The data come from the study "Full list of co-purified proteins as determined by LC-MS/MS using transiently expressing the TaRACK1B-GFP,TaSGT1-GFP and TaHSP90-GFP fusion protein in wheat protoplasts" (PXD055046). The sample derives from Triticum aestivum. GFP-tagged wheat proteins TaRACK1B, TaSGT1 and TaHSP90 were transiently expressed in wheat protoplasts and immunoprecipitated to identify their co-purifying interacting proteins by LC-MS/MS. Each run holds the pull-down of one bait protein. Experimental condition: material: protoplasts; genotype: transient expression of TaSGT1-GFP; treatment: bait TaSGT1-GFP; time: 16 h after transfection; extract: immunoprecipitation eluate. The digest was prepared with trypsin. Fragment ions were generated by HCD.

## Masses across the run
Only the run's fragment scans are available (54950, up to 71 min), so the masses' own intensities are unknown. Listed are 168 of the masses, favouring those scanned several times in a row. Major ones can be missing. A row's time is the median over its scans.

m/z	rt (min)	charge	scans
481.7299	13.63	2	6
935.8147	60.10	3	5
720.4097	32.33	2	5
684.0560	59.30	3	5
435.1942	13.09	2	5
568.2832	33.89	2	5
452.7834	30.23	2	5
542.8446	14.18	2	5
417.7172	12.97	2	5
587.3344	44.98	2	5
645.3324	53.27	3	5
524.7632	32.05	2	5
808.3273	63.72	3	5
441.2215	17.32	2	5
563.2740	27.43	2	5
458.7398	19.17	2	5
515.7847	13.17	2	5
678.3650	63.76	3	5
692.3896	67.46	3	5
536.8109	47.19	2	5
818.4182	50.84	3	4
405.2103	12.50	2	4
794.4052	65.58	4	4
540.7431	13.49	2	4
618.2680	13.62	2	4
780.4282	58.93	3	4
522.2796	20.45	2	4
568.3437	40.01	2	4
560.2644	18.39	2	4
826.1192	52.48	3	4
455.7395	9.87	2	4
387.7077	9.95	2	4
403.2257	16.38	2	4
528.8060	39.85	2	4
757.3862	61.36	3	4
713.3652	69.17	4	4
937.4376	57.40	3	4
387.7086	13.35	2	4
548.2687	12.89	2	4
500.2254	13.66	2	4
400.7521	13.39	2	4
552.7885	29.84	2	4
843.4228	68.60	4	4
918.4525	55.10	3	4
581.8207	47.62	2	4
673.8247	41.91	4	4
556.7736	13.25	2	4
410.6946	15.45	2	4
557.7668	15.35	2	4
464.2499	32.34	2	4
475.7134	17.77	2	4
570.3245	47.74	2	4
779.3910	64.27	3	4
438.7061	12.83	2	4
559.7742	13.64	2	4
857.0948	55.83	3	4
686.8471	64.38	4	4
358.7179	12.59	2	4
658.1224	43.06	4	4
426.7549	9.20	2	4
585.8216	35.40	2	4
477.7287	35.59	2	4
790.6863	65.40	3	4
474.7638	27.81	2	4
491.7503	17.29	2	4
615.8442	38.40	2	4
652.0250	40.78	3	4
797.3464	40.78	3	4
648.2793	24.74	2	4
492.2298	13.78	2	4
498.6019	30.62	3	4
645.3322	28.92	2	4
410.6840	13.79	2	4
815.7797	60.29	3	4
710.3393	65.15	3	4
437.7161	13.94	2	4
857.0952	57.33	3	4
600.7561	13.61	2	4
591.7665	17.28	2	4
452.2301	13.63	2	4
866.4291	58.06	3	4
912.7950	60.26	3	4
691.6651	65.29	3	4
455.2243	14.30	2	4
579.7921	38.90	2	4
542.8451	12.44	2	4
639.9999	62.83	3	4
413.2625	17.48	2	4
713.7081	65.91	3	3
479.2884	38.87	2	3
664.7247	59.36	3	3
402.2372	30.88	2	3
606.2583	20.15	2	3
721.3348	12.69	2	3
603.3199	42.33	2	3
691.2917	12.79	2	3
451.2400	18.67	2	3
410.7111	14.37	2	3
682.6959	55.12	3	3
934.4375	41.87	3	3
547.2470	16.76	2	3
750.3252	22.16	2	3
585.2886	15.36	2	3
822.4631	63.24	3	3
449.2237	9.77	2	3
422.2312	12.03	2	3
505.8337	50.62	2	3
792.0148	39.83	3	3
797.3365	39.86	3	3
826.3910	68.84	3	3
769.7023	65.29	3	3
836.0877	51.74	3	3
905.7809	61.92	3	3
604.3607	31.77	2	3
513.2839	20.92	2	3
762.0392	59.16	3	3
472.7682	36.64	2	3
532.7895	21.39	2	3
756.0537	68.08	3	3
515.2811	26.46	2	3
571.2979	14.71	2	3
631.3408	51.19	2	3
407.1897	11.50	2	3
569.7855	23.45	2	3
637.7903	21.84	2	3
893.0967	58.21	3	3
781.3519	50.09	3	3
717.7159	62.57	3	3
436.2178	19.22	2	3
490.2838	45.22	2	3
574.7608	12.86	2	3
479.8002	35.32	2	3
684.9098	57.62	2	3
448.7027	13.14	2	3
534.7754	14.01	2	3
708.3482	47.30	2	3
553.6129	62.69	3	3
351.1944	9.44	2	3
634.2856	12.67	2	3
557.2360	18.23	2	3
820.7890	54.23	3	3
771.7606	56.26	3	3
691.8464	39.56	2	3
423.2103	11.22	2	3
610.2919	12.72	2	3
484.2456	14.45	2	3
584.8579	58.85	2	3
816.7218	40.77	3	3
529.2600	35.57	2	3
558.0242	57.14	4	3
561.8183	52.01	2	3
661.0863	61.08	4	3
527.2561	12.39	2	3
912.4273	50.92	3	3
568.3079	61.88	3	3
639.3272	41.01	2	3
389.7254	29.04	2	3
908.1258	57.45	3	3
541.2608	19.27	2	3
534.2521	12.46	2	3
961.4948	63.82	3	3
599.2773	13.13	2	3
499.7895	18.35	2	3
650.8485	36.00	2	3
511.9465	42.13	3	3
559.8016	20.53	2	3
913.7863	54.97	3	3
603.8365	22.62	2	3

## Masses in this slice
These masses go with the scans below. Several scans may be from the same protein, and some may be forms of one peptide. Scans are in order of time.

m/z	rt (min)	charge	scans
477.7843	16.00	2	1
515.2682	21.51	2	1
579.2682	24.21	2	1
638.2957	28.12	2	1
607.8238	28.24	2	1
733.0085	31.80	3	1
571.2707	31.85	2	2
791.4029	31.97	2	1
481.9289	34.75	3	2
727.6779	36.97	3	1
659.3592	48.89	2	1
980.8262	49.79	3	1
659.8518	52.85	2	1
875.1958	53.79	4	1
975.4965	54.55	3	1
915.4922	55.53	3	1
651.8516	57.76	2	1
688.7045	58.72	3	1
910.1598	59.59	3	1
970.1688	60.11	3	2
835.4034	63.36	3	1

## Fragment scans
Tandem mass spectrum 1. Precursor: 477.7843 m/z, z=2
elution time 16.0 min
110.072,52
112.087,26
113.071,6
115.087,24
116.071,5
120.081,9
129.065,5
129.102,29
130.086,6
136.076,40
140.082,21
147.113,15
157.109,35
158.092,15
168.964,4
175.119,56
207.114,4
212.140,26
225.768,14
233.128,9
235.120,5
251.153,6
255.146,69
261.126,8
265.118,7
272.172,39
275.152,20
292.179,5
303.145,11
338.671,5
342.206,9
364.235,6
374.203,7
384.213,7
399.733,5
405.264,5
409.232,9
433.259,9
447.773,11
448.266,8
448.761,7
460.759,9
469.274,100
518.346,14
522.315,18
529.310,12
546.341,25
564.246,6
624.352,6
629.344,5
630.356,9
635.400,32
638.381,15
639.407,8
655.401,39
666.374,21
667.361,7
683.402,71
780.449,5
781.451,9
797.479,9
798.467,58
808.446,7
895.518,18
Proposed sequence: RYILHPR (99%)
From: Large ribosomal subunit protein uL2c (rpl2, A0A075TNZ7)
Explained peaks: H immonium 110.07, R-NH3 immonium 112.09, Y immonium 136.08, y1-H2O 157.11, y1-NH3 158.09, y1 175.12, int(HP) 235.12, int(LH) 251.15, y2-NH3 255.15, y2 272.17, a2 292.18, b2-NH3 303.15, b5++ 342.21, int(ILH) 364.24, y6++ 399.73, a3 405.26, y3 409.23, b3 433.26, precursor-NH3++ 469.27, a4 518.35, y4 522.32, b4-NH3 529.31, b4 546.34, y5 635.40, a5 655.40, b5-NH3 666.37, b5 683.40, b6 780.45, y6 798.47

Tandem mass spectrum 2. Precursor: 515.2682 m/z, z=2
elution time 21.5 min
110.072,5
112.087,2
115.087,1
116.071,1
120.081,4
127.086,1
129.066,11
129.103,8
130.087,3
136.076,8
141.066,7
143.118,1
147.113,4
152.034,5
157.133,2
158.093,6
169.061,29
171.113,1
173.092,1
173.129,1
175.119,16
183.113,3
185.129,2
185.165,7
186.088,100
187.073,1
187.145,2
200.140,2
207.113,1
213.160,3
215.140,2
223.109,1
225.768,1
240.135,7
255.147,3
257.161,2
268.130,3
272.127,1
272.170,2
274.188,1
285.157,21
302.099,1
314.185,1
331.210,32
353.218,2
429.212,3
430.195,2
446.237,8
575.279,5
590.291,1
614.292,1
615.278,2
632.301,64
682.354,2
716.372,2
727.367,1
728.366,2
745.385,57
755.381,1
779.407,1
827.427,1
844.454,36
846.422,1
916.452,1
Proposed sequence: GQVLGEDGVR (50%); else GQVIGEDGVR (50%)
The sequence fits with Ile and with Leu.
From: Uncharacterized protein (CFC21_059505, A0A9R1KEM2)
Explained peaks (best match): R-NH3 immonium 112.09, int(LG-CO) 143.12, a2 158.09, b2-NH3 169.06, int(LG) 171.11, y1 175.12, int(VL-CO) 185.17, b2 186.09, int(GE) 187.07, int(VL) 213.16, a3 257.16, b3-NH3 268.13, int(DGV) 272.13, y2 274.19, b3 285.16, int(GED) 302.10, y3-NH3 314.19, y3 331.21, y4-NH3 429.21, y4 446.24, y5 575.28, y6-H2O 614.29, y6-NH3 615.28, y6 632.30, y7-NH3 728.37, y7 745.39, y8-NH3 827.43, y8 844.45

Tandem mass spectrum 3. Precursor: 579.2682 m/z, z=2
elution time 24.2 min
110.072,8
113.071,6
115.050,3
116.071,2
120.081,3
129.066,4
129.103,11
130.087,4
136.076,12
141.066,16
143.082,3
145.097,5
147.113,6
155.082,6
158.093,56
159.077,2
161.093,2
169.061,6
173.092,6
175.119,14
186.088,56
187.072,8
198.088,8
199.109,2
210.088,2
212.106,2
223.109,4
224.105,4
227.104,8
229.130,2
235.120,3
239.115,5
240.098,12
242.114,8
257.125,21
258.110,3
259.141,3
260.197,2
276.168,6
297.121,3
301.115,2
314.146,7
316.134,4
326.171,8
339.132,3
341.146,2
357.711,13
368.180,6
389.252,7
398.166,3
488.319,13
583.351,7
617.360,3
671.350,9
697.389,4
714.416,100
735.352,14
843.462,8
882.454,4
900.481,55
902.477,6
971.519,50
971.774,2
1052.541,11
Proposed sequence: ATSYPAM(ox)WSK (90%)
From: DJ-1/PfpI domain-containing protein (CFC21_103457, A0A9R1N6B4)
Explained peaks: y1-H2O 129.10, y1-NH3 130.09, Y immonium 136.08, a2 145.10, y1 147.11, b2-H2O 155.08, b2 173.09, b3-H2O 242.11, y6++ 368.18, y6-CH4SO 671.35, y6 735.35
Further peaks fit a co-eluting peptide: NAAGEPEVLTR [z=2] - y1 175.12, b2 186.09, b3 257.13, y2 276.17, b4 314.15, y3 389.25, y4 488.32, y5 617.36, y6 714.42, y7 843.46, y8 900.48, y9 971.52

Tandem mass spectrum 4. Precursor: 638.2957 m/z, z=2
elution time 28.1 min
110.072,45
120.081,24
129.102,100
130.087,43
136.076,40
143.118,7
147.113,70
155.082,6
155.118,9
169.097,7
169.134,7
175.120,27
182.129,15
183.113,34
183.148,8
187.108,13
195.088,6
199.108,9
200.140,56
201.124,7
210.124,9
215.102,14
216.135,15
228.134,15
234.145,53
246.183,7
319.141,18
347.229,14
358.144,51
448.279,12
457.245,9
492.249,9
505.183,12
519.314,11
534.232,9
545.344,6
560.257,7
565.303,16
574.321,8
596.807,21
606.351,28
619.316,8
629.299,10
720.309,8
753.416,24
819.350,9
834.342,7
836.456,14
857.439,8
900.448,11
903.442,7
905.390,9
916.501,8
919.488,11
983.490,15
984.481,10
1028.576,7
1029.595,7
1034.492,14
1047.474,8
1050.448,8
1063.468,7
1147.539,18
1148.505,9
Proposed sequence: KPESDFDFYK (35%); else other (65%)
Explained peaks: F immonium 120.08, y1-H2O 129.10, y1-NH3 130.09, Y immonium 136.08, y1 147.11, y3 457.25, precursor-H2O++ 629.30, b7 819.35, y8 1050.45

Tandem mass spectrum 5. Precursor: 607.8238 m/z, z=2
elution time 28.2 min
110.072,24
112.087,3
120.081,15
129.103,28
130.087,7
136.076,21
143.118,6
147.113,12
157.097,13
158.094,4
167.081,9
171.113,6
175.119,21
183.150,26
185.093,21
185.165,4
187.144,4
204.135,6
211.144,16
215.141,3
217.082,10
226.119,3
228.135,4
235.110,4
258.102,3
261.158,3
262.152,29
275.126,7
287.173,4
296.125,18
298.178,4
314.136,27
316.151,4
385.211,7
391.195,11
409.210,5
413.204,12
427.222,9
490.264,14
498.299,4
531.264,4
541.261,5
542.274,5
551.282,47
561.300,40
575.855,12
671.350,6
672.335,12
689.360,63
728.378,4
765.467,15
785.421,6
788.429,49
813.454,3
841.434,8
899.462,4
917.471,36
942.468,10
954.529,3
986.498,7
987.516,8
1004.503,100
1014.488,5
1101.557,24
Proposed sequence: LPSEVQAVESR (99%)
From: DJ-1/PfpI domain-containing protein (CFC21_103457, A0A9R1N6B4)
Explained peaks: R-NH3 immonium 112.09, int(AV-CO) 143.12, int(PS-CO) 157.10, y1-NH3 158.09, int(PS-H2O) 167.08, int(AV) 171.11, y1 175.12, a2 183.15, int(PS) 185.09, b2 211.14, int(SE) 217.08, int(VQ) 228.14, y2 262.15, int(PSE-H2O) 296.13, b3 298.18, int(PSE) 314.14, int(SEV) 316.15, y3 391.20, b4-H2O 409.21, int(PSEV) 413.20, b4 427.22, y4 490.26, int(PSEVQ) 541.26, y10-H2O++ 542.27, y10++ 551.28, y5 561.30, y6-H2O 671.35, y6-NH3 672.34, y6 689.36, y7 788.43, y8-H2O 899.46, y8 917.47, y9-H2O 986.50, y9 1004.50, y10 1101.56

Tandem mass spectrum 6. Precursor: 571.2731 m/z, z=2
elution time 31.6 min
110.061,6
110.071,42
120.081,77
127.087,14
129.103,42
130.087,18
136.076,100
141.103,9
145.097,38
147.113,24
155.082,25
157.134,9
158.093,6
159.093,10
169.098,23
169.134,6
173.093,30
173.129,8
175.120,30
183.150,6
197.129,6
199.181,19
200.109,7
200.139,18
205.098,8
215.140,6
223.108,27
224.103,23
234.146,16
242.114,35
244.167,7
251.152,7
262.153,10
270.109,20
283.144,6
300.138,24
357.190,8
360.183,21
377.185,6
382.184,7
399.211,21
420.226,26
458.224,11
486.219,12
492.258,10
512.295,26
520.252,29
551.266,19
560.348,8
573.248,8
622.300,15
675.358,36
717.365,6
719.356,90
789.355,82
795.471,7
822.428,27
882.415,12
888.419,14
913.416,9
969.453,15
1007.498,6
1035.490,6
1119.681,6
Relative to scan 3, this peptide measures about 15.99 Da lighter. Recurring here: scan 3's b2 and y1. Shifted by that mass, divided by the ion's charge: scan 3's y6 to 719.36, y6++ to 360.18.
Proposed sequence: ATSYPAMWSK (99%)
From: DJ-1/PfpI domain-containing protein (CFC21_103457, A0A9R1N6B4)
Explained peaks: y1-H2O 129.10, y1-NH3 130.09, Y immonium 136.08, a2 145.10, y1 147.11, b2-H2O 155.08, W immonium 159.09, b2 173.09, y2 234.15, b3-H2O 242.11, int(PAM) 300.14, y6++ 360.18, y3 420.23, int(PAMW) 486.22, y4 551.27, int(PAMWS) 573.25, y5 622.30, y6 719.36, y7 882.42, y8 969.45
Further peaks fit a co-eluting peptide: REAYPGDVFYLHSR [z=3] - y1 175.12, y2 262.15, b3 357.19, y3 399.21, y4 512.30, b4 520.25, y5 675.36, b7 789.36, y6 822.43, b8 888.42, b9 1035.49

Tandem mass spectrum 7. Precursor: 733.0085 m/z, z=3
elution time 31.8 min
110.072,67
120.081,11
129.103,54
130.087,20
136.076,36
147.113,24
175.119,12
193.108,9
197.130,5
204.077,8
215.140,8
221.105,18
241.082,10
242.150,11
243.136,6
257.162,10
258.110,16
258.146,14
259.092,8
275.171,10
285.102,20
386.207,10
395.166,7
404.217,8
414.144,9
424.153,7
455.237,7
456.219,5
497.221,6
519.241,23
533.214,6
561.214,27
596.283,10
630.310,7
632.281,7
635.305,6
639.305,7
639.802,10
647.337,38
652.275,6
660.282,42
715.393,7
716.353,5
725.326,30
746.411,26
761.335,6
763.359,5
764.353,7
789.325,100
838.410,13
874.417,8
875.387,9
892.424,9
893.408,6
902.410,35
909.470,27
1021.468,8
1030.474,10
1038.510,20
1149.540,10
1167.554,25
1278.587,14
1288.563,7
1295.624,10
Proposed sequence: HM(ox)EFVEIQEEYVKDEQK (99%)
From: 26S proteasome regulatory subunit 6B homolog (CFC21_019128, A0A9R1J4S9)
Explained peaks: H immonium 110.07, F immonium 120.08, y1-H2O 129.10, y1-NH3 130.09, Y immonium 136.08, y1 147.11, int(EI-CO) 215.14, b2-CH4SO 221.11, int(EE-H2O) 241.08, int(IQ) 242.15, int(EI) 243.14, y2-H2O 257.16, int(QE) 258.11, y2-NH3 258.15, int(EE) 259.09, y2 275.17, b2 285.10, y3-H2O 386.21, b6++ 395.17, y3 404.22, b3 414.14, int(M(ox)EF) 424.15, y7++ 455.24, y4 519.24, b4 561.21, b5-CH4SO 596.28, y5-NH3 630.31, y10-H2O++ 639.31, y10-NH3++ 639.80, y5 647.34, b5 660.28, b6-CH4SO 725.33, y6 746.41, a6 761.34, b6 789.33, b7-CH4SO 838.41, a7 874.42, b7 902.41, y7 909.47, b8 1030.47, y8 1038.51, y9-H2O 1149.54, y9 1167.55, y10-NH3 1278.59, b10 1288.56, y10 1295.62

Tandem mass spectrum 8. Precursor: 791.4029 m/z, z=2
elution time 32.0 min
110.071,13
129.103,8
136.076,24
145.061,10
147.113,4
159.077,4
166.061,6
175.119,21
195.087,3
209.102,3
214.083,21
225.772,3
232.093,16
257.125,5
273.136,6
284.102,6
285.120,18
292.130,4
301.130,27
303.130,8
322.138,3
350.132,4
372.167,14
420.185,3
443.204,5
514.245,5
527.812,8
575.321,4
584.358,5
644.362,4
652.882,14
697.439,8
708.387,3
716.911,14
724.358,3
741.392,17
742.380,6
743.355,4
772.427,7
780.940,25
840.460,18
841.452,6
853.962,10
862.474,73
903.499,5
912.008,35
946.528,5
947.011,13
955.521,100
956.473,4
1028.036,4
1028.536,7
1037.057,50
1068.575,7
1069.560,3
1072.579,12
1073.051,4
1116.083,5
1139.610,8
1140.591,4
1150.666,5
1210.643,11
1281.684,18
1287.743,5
Proposed sequence: YHAAAIDVPGPEVSR (99%)
From: CN hydrolase domain-containing protein (LOC100682473, A0A3B6NSA6)
Explained peaks: H immonium 110.07, Y immonium 136.08, y1 175.12, a2 273.14, b2 301.13, b3 372.17, b4 443.20, b5 514.25, y7-NH3 724.36, y7 741.39, y8 840.46, y10 1068.58, y11 1139.61, y12 1210.64, y13 1281.68

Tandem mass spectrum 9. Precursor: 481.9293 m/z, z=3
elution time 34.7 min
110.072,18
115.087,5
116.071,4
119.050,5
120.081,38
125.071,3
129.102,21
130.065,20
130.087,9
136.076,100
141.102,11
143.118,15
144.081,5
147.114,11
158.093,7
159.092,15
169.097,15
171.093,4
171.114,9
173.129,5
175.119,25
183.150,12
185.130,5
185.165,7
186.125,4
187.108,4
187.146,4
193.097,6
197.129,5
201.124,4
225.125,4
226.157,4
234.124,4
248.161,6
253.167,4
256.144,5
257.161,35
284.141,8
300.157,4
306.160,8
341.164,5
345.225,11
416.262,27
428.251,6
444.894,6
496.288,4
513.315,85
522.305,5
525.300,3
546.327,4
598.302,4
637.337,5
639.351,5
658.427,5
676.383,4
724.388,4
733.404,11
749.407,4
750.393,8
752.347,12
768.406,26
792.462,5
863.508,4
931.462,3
Proposed sequence: KPTTPWGYPALGR (99%)
From: Large ribosomal subunit protein uL2c (rpl2, A0A075TNZ7)
Explained peaks: Y immonium 136.08, int(PA-CO) 141.10, int(LG-CO) 143.12, y1-NH3 158.09, W immonium 159.09, int(PA) 169.10, int(LG) 171.11, y1 175.12, int(AL) 185.13, b2 226.16, int(PW-CO) 256.14, y5++ 257.16, int(PW) 284.14, int(PTT) 300.16, int(PWG) 341.16, y3 345.23, y4 416.26, b4 428.25, y5-NH3 496.29, y5 513.32, b5 525.30, y6 676.38, y7 733.40, b7-H2O 750.39, b7 768.41, b8 931.46

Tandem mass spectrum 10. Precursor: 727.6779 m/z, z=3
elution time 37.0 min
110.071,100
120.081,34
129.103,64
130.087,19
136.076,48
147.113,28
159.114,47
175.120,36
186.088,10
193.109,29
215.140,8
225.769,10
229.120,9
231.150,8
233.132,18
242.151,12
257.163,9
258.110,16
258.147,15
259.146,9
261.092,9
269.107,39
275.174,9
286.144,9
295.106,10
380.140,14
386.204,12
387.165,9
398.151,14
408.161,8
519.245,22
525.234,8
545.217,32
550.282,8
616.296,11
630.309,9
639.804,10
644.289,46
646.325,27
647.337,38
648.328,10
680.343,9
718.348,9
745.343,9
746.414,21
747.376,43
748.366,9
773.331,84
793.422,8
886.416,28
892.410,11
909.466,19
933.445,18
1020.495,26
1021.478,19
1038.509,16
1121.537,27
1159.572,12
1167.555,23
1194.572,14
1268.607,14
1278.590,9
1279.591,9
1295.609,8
Relative to scan 7, this peptide measures about 15.99 Da lighter. The peaks in common include scan 7's y2, y4, y5, y6, y7, y8, y9 and y10. Moved by the same mass: that scan's b2 to 269.11, b3 to 398.15, b4 to 545.22, b5 to 644.29, b6 to 773.33.
Proposed sequence: HMEFVEIQEEYVKDEQK (99%)
From: 26S proteasome regulatory subunit 6B homolog (CFC21_019128, A0A9R1J4S9)
Explained peaks: H immonium 110.07, F immonium 120.08, y1-H2O 129.10, y1-NH3 130.09, Y immonium 136.08, y1 147.11, int(VE) 229.12, int(IQ) 242.15, y2-H2O 257.16, int(QE) 258.11, y2-NH3 258.15, int(ME) 261.09, b2 269.11, y2 275.17, b3-H2O 380.14, y3-H2O 386.20, b6++ 387.17, b3 398.15, int(MEF) 408.16, y4 519.25, b4 545.22, a5 616.30, y5-NH3 630.31, y10-NH3++ 639.80, b5 644.29, y5 647.34, y6 746.41, b6 773.33, b7 886.42, y7 909.47, y8-H2O 1020.50, y8-NH3 1021.48, y8 1038.51, y9 1167.56, y10-NH3 1278.59, y10-NH3 13C 1279.59, y10 1295.61

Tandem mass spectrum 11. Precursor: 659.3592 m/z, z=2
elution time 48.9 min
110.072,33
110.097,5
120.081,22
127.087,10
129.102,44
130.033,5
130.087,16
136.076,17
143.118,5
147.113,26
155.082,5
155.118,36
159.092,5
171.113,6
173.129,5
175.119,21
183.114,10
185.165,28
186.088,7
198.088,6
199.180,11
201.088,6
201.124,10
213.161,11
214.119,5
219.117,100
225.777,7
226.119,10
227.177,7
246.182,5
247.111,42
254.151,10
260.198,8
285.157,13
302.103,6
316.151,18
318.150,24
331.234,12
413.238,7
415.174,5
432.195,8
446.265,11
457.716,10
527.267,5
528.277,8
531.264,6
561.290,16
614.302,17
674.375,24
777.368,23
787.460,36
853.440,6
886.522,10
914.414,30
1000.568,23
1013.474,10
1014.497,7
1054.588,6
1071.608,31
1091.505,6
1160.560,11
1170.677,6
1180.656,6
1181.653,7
Proposed sequence: M(ox)VANVLLDDALK (99%)
From: DJ-1/PfpI domain-containing protein (CFC21_103457, A0A9R1N6B4)
Explained peaks: y1-H2O 129.10, y1-NH3 130.09, int(VA-CO) 143.12, y1 147.11, int(VA) 171.11, b2-CH4SO 183.11, int(VL-CO) 185.17, int(AN) 186.09, int(LL-CO) 199.18, int(VL) 213.16, int(NV) 214.12, a2 219.12, int(LL) 227.18, b2 247.11, b3-CH4SO 254.15, y2 260.20, int(VAN) 285.16, b3 318.15, y3 331.23, b4 432.20, y4 446.27, b5 531.26, y5 561.29, y6 674.38, y7 787.46, y8 886.52, y9 1000.57, y10-NH3 1054.59, y10 1071.61, y11 1170.68

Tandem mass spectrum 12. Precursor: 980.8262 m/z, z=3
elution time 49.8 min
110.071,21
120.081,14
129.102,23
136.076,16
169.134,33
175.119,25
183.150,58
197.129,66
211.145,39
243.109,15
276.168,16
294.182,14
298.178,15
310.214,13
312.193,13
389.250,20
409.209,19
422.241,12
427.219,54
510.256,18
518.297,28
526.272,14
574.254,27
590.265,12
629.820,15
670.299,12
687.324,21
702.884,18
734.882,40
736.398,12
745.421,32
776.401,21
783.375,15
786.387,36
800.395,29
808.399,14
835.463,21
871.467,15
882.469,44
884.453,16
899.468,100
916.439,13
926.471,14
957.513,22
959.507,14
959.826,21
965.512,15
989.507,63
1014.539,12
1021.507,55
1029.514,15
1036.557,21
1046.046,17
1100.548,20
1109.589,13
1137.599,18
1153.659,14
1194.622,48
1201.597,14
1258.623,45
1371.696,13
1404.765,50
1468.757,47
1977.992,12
Proposed sequence: VPISM(ox)GNALPLTDM(diox)PLGTAMHNIEITR (20%); else VPISM(ox)GNALPLTDMPLGTAM(diox)HNIEITR (15%); else other (65%)
These differ only in where the modification sits.
From: Large ribosomal subunit protein uL2c (rpl2, A0A075TNZ7), if the peptide is right
Explained peaks (best match): H immonium 110.07, a2 169.13, y1 175.12, b2 197.13, int(GNA) 243.11, y2 276.17, int(PLT-H2O) 294.18, int(PIS) 298.18, b3 310.21, int(PLT) 312.19, y3 389.25, int(PLTD) 427.22, y4 518.30, b5-H2O 526.27, y6 745.42, b8 786.39, y14++ 808.40, a9 871.47, y7 882.47, b9 899.47, y16++ 916.44, y18++ 1021.51, b11 1109.59

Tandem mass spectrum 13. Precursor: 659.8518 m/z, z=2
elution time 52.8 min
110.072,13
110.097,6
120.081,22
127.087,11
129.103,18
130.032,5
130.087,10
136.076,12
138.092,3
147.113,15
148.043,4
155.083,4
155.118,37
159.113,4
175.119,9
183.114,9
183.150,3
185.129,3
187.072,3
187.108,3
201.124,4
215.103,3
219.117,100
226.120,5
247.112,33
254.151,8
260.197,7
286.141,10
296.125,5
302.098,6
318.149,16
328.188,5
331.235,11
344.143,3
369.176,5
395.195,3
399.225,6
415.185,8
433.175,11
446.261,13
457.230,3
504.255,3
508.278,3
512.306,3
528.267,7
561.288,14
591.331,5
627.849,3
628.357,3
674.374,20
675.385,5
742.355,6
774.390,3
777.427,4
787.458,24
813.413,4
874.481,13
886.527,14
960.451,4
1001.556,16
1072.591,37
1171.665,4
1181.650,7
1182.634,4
Proposed sequence: M(ox)VADVLLDDALK (99%)
From: DJ-1/PfpI domain-containing protein (CFC21_103457, A0A9R1N6B4) (or a close relative)
Explained peaks: y1-H2O 129.10, y1-NH3 130.09, y1 147.11, b2-CH4SO 183.11, int(AL) 185.13, int(AD) 187.07, int(DV-CO) 187.11, int(DV) 215.10, a2 219.12, b2 247.11, b3-CH4SO 254.15, y2 260.20, int(VAD) 286.14, int(DDA) 302.10, b3 318.15, int(DVL) 328.19, y3 331.24, int(LDD) 344.14, b4-CH4SO 369.18, int(ADVL) 399.23, int(LDDA) 415.19, b4 433.18, y4 446.26, int(LLDD) 457.23, y5 561.29, precursor-CH4SO++ 627.85, y6 674.37, y7 787.46, y8 886.53, y9 1001.56, y10 1072.59, y11 1171.67

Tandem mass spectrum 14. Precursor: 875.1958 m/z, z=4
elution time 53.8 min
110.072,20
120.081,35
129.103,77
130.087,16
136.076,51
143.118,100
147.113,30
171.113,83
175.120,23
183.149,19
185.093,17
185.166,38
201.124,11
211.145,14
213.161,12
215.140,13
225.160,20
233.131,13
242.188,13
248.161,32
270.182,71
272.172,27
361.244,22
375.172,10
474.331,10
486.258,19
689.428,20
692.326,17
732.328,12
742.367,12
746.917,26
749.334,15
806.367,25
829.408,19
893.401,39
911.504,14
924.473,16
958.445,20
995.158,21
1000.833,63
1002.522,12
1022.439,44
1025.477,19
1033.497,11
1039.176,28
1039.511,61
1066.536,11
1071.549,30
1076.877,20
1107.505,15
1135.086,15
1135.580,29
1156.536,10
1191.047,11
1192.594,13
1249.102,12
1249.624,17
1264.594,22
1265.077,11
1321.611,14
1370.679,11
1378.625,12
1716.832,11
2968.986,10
Proposed sequence: GLVIDPYNELDHQRPPNQTETEYVSQILTK (99%)
From: SF4 helicase domain-containing protein (LOC123149113, A0A3B6RLL4)
Explained peaks: H immonium 110.07, y1-H2O 129.10, y1-NH3 130.09, Y immonium 136.08, a2 143.12, y1 147.11, b2 171.11, int(LV-CO) 185.17, int(LV) 213.16, int(LT) 215.14, a3 242.19, y2 248.16, b3 270.18, y3 361.24, y4 474.33, y6 689.43, y16++ 924.47, y25+++ 1000.83, y17++ 1002.52, y26+++ 1039.18, y26+++ 13C 1039.51, y27+++ 1076.88, y19++ 1135.09, y19++ 13C 1135.58, y20++ 1192.59, y23++ 1370.68

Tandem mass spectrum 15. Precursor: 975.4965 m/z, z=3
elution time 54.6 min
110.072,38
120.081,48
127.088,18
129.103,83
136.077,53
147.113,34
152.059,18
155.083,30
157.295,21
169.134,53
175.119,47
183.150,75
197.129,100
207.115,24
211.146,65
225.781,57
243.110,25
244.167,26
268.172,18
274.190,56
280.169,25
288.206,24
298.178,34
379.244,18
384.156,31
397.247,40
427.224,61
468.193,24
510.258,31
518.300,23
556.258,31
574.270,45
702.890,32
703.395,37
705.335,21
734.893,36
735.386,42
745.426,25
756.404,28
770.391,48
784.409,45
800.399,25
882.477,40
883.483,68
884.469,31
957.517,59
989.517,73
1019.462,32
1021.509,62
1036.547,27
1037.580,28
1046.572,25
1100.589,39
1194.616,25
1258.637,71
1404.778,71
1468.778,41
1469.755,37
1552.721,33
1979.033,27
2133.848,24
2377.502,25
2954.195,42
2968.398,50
Proposed sequence: VPISMGNALPLTDM(ox)PLGTAM(ox)HNIEITR (90%)
From: Large ribosomal subunit protein uL2c (rpl2, A0A075TNZ7)
Explained peaks: H immonium 110.07, a2 169.13, y1 175.12, b2 197.13, int(GNA) 243.11, int(PIS-H2O) 280.17, int(PIS) 298.18, b4-H2O 379.24, b4 397.25, int(PLTD) 427.22, y4 518.30, y13-CH4SO++ 702.89, y13-CH4SO++ 13C 703.40, y13++ 734.89, y6 745.43, b8 770.39, y7 882.48, b9 883.48, y18-CH4SO++ 989.52, y18++ 1021.51, y11 1258.64, y13-CH4SO 1404.78, y13 1468.78

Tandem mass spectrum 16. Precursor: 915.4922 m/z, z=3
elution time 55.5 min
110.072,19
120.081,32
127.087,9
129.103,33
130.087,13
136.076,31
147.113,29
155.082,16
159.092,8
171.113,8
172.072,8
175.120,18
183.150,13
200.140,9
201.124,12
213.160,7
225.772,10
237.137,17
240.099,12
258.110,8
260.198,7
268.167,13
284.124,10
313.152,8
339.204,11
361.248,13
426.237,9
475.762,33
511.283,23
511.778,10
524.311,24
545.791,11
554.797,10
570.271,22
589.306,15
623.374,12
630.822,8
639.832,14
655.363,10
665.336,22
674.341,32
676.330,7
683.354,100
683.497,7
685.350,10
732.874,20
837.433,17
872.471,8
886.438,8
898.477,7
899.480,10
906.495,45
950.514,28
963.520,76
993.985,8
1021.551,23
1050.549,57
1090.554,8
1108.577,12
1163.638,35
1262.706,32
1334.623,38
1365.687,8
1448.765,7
Proposed sequence: VHSM(ox)VLPGLASSTSVVLSGPGEVYTLK (99%)
From: Uncharacterized protein (CFC21_059505, A0A9R1KEM2)
Explained peaks: H immonium 110.07, int(PG-CO) 127.09, y1-H2O 129.10, y1-NH3 130.09, Y immonium 136.08, y1 147.11, int(PG) 155.08, int(GL) 171.11, int(LS) 201.12, int(VL) 213.16, b2 237.14, y2 260.20, int(LPG) 268.17, int(PGE) 284.12, int(PGLA) 339.20, y3 361.25, int(PGLAS) 426.24, b9++ 475.76, b10++ 511.28, y4 524.31, b11-H2O++ 545.79, b11++ 554.80, b5 570.27, b12-H2O++ 589.31, y5 623.37, b13-H2O++ 639.83, a6 655.36, b6 683.35, b15-H2O++ 732.87, b8 837.43, y8 906.50, b9 950.51, y9 963.52, b10 1021.55, y10 1050.55, b11 1108.58, y11 1163.64, y12 1262.71, b14-H2O 1365.69

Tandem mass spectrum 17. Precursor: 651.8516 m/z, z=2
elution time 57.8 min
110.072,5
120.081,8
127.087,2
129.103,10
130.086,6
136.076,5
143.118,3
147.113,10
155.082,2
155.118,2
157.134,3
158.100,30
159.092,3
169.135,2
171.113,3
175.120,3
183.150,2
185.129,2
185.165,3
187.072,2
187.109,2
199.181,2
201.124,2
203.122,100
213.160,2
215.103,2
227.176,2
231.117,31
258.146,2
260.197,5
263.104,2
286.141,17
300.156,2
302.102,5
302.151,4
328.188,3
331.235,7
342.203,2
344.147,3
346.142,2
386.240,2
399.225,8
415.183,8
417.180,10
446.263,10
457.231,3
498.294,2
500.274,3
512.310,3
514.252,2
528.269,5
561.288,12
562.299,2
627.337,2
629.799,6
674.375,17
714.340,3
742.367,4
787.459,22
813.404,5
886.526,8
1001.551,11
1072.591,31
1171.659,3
Relative to scan 13, this peptide measures about 16.00 Da lighter. The peaks in common include that scan's y4, y5, y6, y7, y8, y9, y10 and y11. Moved by the same mass: that scan's b2 to 231.12, b3 to 302.15, b4 to 417.18.
Proposed sequence: MVADVLLDDALK (99%)
From: DJ-1/PfpI domain-containing protein (CFC21_103457, A0A9R1N6B4) (or a close relative)
Explained peaks: y1-H2O 129.10, y1-NH3 130.09, int(VA-CO) 143.12, y1 147.11, int(AL-CO) 157.13, int(VA) 171.11, int(AL) 185.13, int(VL-CO) 185.17, int(AD) 187.07, int(DV-CO) 187.11, int(LL-CO) 199.18, a2 203.12, int(VL) 213.16, int(DV) 215.10, int(LL) 227.18, b2 231.12, y2 260.20, int(VAD) 286.14, int(DAL) 300.16, int(DDA) 302.10, b3 302.15, int(DVL) 328.19, y3 331.24, int(LLD) 342.20, int(LDD) 344.15, int(ADVL) 399.23, int(LDDA) 415.18, b4 417.18, y4 446.26, int(LLDD) 457.23, y5 561.29, y6 674.38, y7 787.46, y8 886.53, y9 1001.55, y10 1072.59, y11 1171.66

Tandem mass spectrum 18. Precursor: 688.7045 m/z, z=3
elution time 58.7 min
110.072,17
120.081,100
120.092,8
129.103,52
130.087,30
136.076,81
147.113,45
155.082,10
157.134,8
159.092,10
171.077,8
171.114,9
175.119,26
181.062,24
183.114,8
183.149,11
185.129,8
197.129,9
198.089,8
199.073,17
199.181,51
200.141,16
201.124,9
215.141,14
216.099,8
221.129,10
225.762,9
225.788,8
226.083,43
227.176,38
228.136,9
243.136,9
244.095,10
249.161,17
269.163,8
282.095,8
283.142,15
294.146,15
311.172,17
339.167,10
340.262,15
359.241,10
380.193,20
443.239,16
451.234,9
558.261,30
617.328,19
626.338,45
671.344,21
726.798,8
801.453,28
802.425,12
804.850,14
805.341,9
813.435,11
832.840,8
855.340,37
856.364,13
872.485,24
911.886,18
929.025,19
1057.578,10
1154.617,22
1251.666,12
Proposed sequence: IILATDADPPGQALAEELAR (99%)
From: SF4 helicase domain-containing protein (LOC123149113, A0A3B6RLL4)
Explained peaks: y1 175.12, a2 199.18, b2 227.18, int(PGQ) 283.14, b3 340.26, y3 359.24, int(PPGQ) 380.19, int(PPGQA) 451.23, y5 617.33, y12++ 626.34, y6-NH3 671.34, y7 801.45, b8 813.44, y8 872.49, y10 1057.58, y11 1154.62, y12 1251.67

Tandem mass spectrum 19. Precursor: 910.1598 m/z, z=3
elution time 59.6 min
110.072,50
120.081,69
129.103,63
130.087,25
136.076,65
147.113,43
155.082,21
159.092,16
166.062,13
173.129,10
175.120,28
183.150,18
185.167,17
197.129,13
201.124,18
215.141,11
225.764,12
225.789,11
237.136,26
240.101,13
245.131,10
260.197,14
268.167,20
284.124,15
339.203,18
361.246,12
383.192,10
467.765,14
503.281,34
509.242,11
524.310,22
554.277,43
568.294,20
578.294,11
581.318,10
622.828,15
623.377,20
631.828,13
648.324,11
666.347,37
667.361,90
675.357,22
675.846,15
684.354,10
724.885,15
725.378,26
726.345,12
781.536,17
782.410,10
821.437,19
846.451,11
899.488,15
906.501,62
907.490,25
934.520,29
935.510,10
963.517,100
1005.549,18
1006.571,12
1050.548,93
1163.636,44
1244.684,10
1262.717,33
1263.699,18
Against scan 16, this peptide measures about 16.00 Da lighter. Shared peaks include scan 16's y2, y3, y4, y5, y8, y9, y10 and y11. Moved by the same mass, divided by the ion's charge: that scan's b5 to 554.28, b6 to 667.36, b8 to 821.44, b9 to 934.52, b9++ to 467.77.
Proposed sequence: VHSMVLPGLASSTSVVLSGPGEVYTLK (99%)
From: Uncharacterized protein (CFC21_059505, A0A9R1KEM2)
Explained peaks: H immonium 110.07, y1-H2O 129.10, y1-NH3 130.09, Y immonium 136.08, y1 147.11, int(PG) 155.08, int(LS-CO) 173.13, int(TL-H2O) 197.13, int(LS) 201.12, int(TL) 215.14, b2 237.14, y2 260.20, int(LPG) 268.17, int(PGE) 284.12, int(PGLA) 339.20, y3 361.25, int(PGEV) 383.19, b9++ 467.77, b10++ 503.28, y4 524.31, b5 554.28, y5 623.38, b13-H2O++ 631.83, b6 667.36, b14-H2O++ 675.36, b14++ 684.35, b15-H2O++ 724.89, b8 821.44, y8 906.50, b9 934.52, y9 963.52, b10 1005.55, y10 1050.55, y11 1163.64, y12-H2O 1244.68

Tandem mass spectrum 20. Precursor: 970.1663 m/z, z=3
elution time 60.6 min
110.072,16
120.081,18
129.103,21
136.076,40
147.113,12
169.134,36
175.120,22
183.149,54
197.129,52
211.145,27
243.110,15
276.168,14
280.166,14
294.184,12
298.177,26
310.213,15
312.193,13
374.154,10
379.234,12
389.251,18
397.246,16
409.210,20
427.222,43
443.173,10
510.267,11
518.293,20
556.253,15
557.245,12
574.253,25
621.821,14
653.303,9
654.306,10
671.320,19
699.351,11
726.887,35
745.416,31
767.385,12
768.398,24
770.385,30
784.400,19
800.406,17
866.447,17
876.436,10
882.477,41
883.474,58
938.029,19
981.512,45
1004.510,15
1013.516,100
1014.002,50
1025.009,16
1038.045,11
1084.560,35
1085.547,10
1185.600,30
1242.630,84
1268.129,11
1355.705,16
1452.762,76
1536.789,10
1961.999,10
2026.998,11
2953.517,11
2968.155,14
Relative to scan 15, the neutral mass is about 15.99 Da lighter. Shared peaks include that scan's b2, b4, b8, b9, y1, y4, y6 and y7. Moved by the same mass, divided by the ion's charge: scan 15's y11 to 1242.63, y13 to 1452.76, y13++ to 726.89.
Proposed sequence: VPISMGNALPLTDM(ox)PLGTAMHNIEITR (99%)
From: Large ribosomal subunit protein uL2c (rpl2, A0A075TNZ7)
Explained peaks: H immonium 110.07, a2 169.13, y1 175.12, int(PI-CO) 183.15, b2 197.13, int(PI) 211.15, int(GNA) 243.11, y2 276.17, int(PIS-H2O) 280.17, int(PLT-H2O) 294.18, int(PIS) 298.18, b3 310.21, int(PLT) 312.19, b4-H2O 379.23, y3 389.25, b4 397.25, int(PLTD) 427.22, b5-H2O 510.27, y4 518.29, int(PLTDM(ox)) 574.25, y11++ 621.82, b7 699.35, y13++ 726.89, y6 745.42, b8 770.39, y14++ 800.41, b9-NH3 866.45, y7 882.48, b9 883.47, y18-H2O++ 1004.51, y8 1013.52, y9 1084.56, y10 1185.60, y11 1242.63, y12 1355.71, y13 1452.76, b20 2027.00

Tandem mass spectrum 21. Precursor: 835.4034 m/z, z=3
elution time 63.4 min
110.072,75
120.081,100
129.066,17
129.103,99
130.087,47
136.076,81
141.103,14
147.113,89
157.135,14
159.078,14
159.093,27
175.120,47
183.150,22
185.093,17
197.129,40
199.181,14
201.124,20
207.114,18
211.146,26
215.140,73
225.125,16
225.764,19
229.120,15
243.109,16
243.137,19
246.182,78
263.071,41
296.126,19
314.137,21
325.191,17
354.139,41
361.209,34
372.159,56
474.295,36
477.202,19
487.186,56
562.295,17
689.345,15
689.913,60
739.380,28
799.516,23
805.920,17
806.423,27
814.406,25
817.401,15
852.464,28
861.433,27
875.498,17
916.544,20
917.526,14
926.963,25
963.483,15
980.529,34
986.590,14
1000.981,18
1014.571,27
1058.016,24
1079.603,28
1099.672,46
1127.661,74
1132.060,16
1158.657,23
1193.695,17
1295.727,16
Proposed sequence: unidentified

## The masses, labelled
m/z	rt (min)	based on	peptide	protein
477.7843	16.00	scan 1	RYILHPR	rpl2
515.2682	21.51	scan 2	GQVLGEDGVR (I or L uncertain)	Uncharacterized protein (A0A9R1KEM2)
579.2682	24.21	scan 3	ATSYPAM(ox)WSK	DJ-1/PfpI domain-containing protein (A0A9R1N6B4)
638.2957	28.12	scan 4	KPESDFDFYK (only a guess)	-
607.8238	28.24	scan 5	LPSEVQAVESR	DJ-1/PfpI domain-containing protein (A0A9R1N6B4)
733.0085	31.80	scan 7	HM(ox)EFVEIQEEYVKDEQK	26S proteasome regulatory subunit 6B homolog (A0A9R1J4S9)
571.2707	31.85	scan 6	ATSYPAMWSK	DJ-1/PfpI domain-containing protein (A0A9R1N6B4)
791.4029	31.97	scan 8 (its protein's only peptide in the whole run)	YHAAAIDVPGPEVSR	CN hydrolase domain-containing protein (A0A3B6NSA6) (rests on one peptide)
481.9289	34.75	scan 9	KPTTPWGYPALGR	rpl2
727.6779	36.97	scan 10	HMEFVEIQEEYVKDEQK	26S proteasome regulatory subunit 6B homolog (A0A9R1J4S9)
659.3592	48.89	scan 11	M(ox)VANVLLDDALK	DJ-1/PfpI domain-containing protein (A0A9R1N6B4)
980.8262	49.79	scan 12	VPISM(ox)GNALPLTDM(diox)PLGTAMHNIEITR (only a guess)	rpl2, if the peptide is right
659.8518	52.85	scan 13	M(ox)VADVLLDDALK	DJ-1/PfpI domain-containing protein (A0A9R1N6B4) (or a close relative)
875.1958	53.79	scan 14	GLVIDPYNELDHQRPPNQTETEYVSQILTK	SF4 helicase domain-containing protein (A0A3B6RLL4)
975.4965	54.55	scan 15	VPISMGNALPLTDM(ox)PLGTAM(ox)HNIEITR	rpl2
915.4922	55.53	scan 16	VHSM(ox)VLPGLASSTSVVLSGPGEVYTLK	Uncharacterized protein (A0A9R1KEM2)
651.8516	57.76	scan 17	MVADVLLDDALK	DJ-1/PfpI domain-containing protein (A0A9R1N6B4) (or a close relative)
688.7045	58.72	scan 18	IILATDADPPGQALAEELAR	SF4 helicase domain-containing protein (A0A3B6RLL4)
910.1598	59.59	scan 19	VHSMVLPGLASSTSVVLSGPGEVYTLK	Uncharacterized protein (A0A9R1KEM2)
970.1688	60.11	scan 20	VPISMGNALPLTDM(ox)PLGTAMHNIEITR	rpl2
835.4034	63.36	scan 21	not assigned	-

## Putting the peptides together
- Scans 1, 9, 15 and 20: 3 peptides of Large ribosomal subunit protein uL2c (rpl2, A0A075TNZ7). These scans cover residues 104-110, 124-150 and 247-259 of its 277 residues. Scan 12 may belong here too.
- Scans 2, 16 and 19: 2 peptides of Uncharacterized protein (CFC21_059505, A0A9R1KEM2). These scans cover residues 270-306 of its 340 residues.
- Scans 3, 5, 6, 11, 13 and 17: 4 peptides of DJ-1/PfpI domain-containing protein (CFC21_103457, A0A9R1N6B4). These scans cover residues 211-221, 335-346 and 406-415 of its 468 residues. 1 of the peptides could also come from a close relative.
- Scans 14 and 18: 2 peptides of SF4 helicase domain-containing protein (LOC123149113, A0A3B6RLL4). These scans cover residues 355-374 and 556-585 of its 704 residues.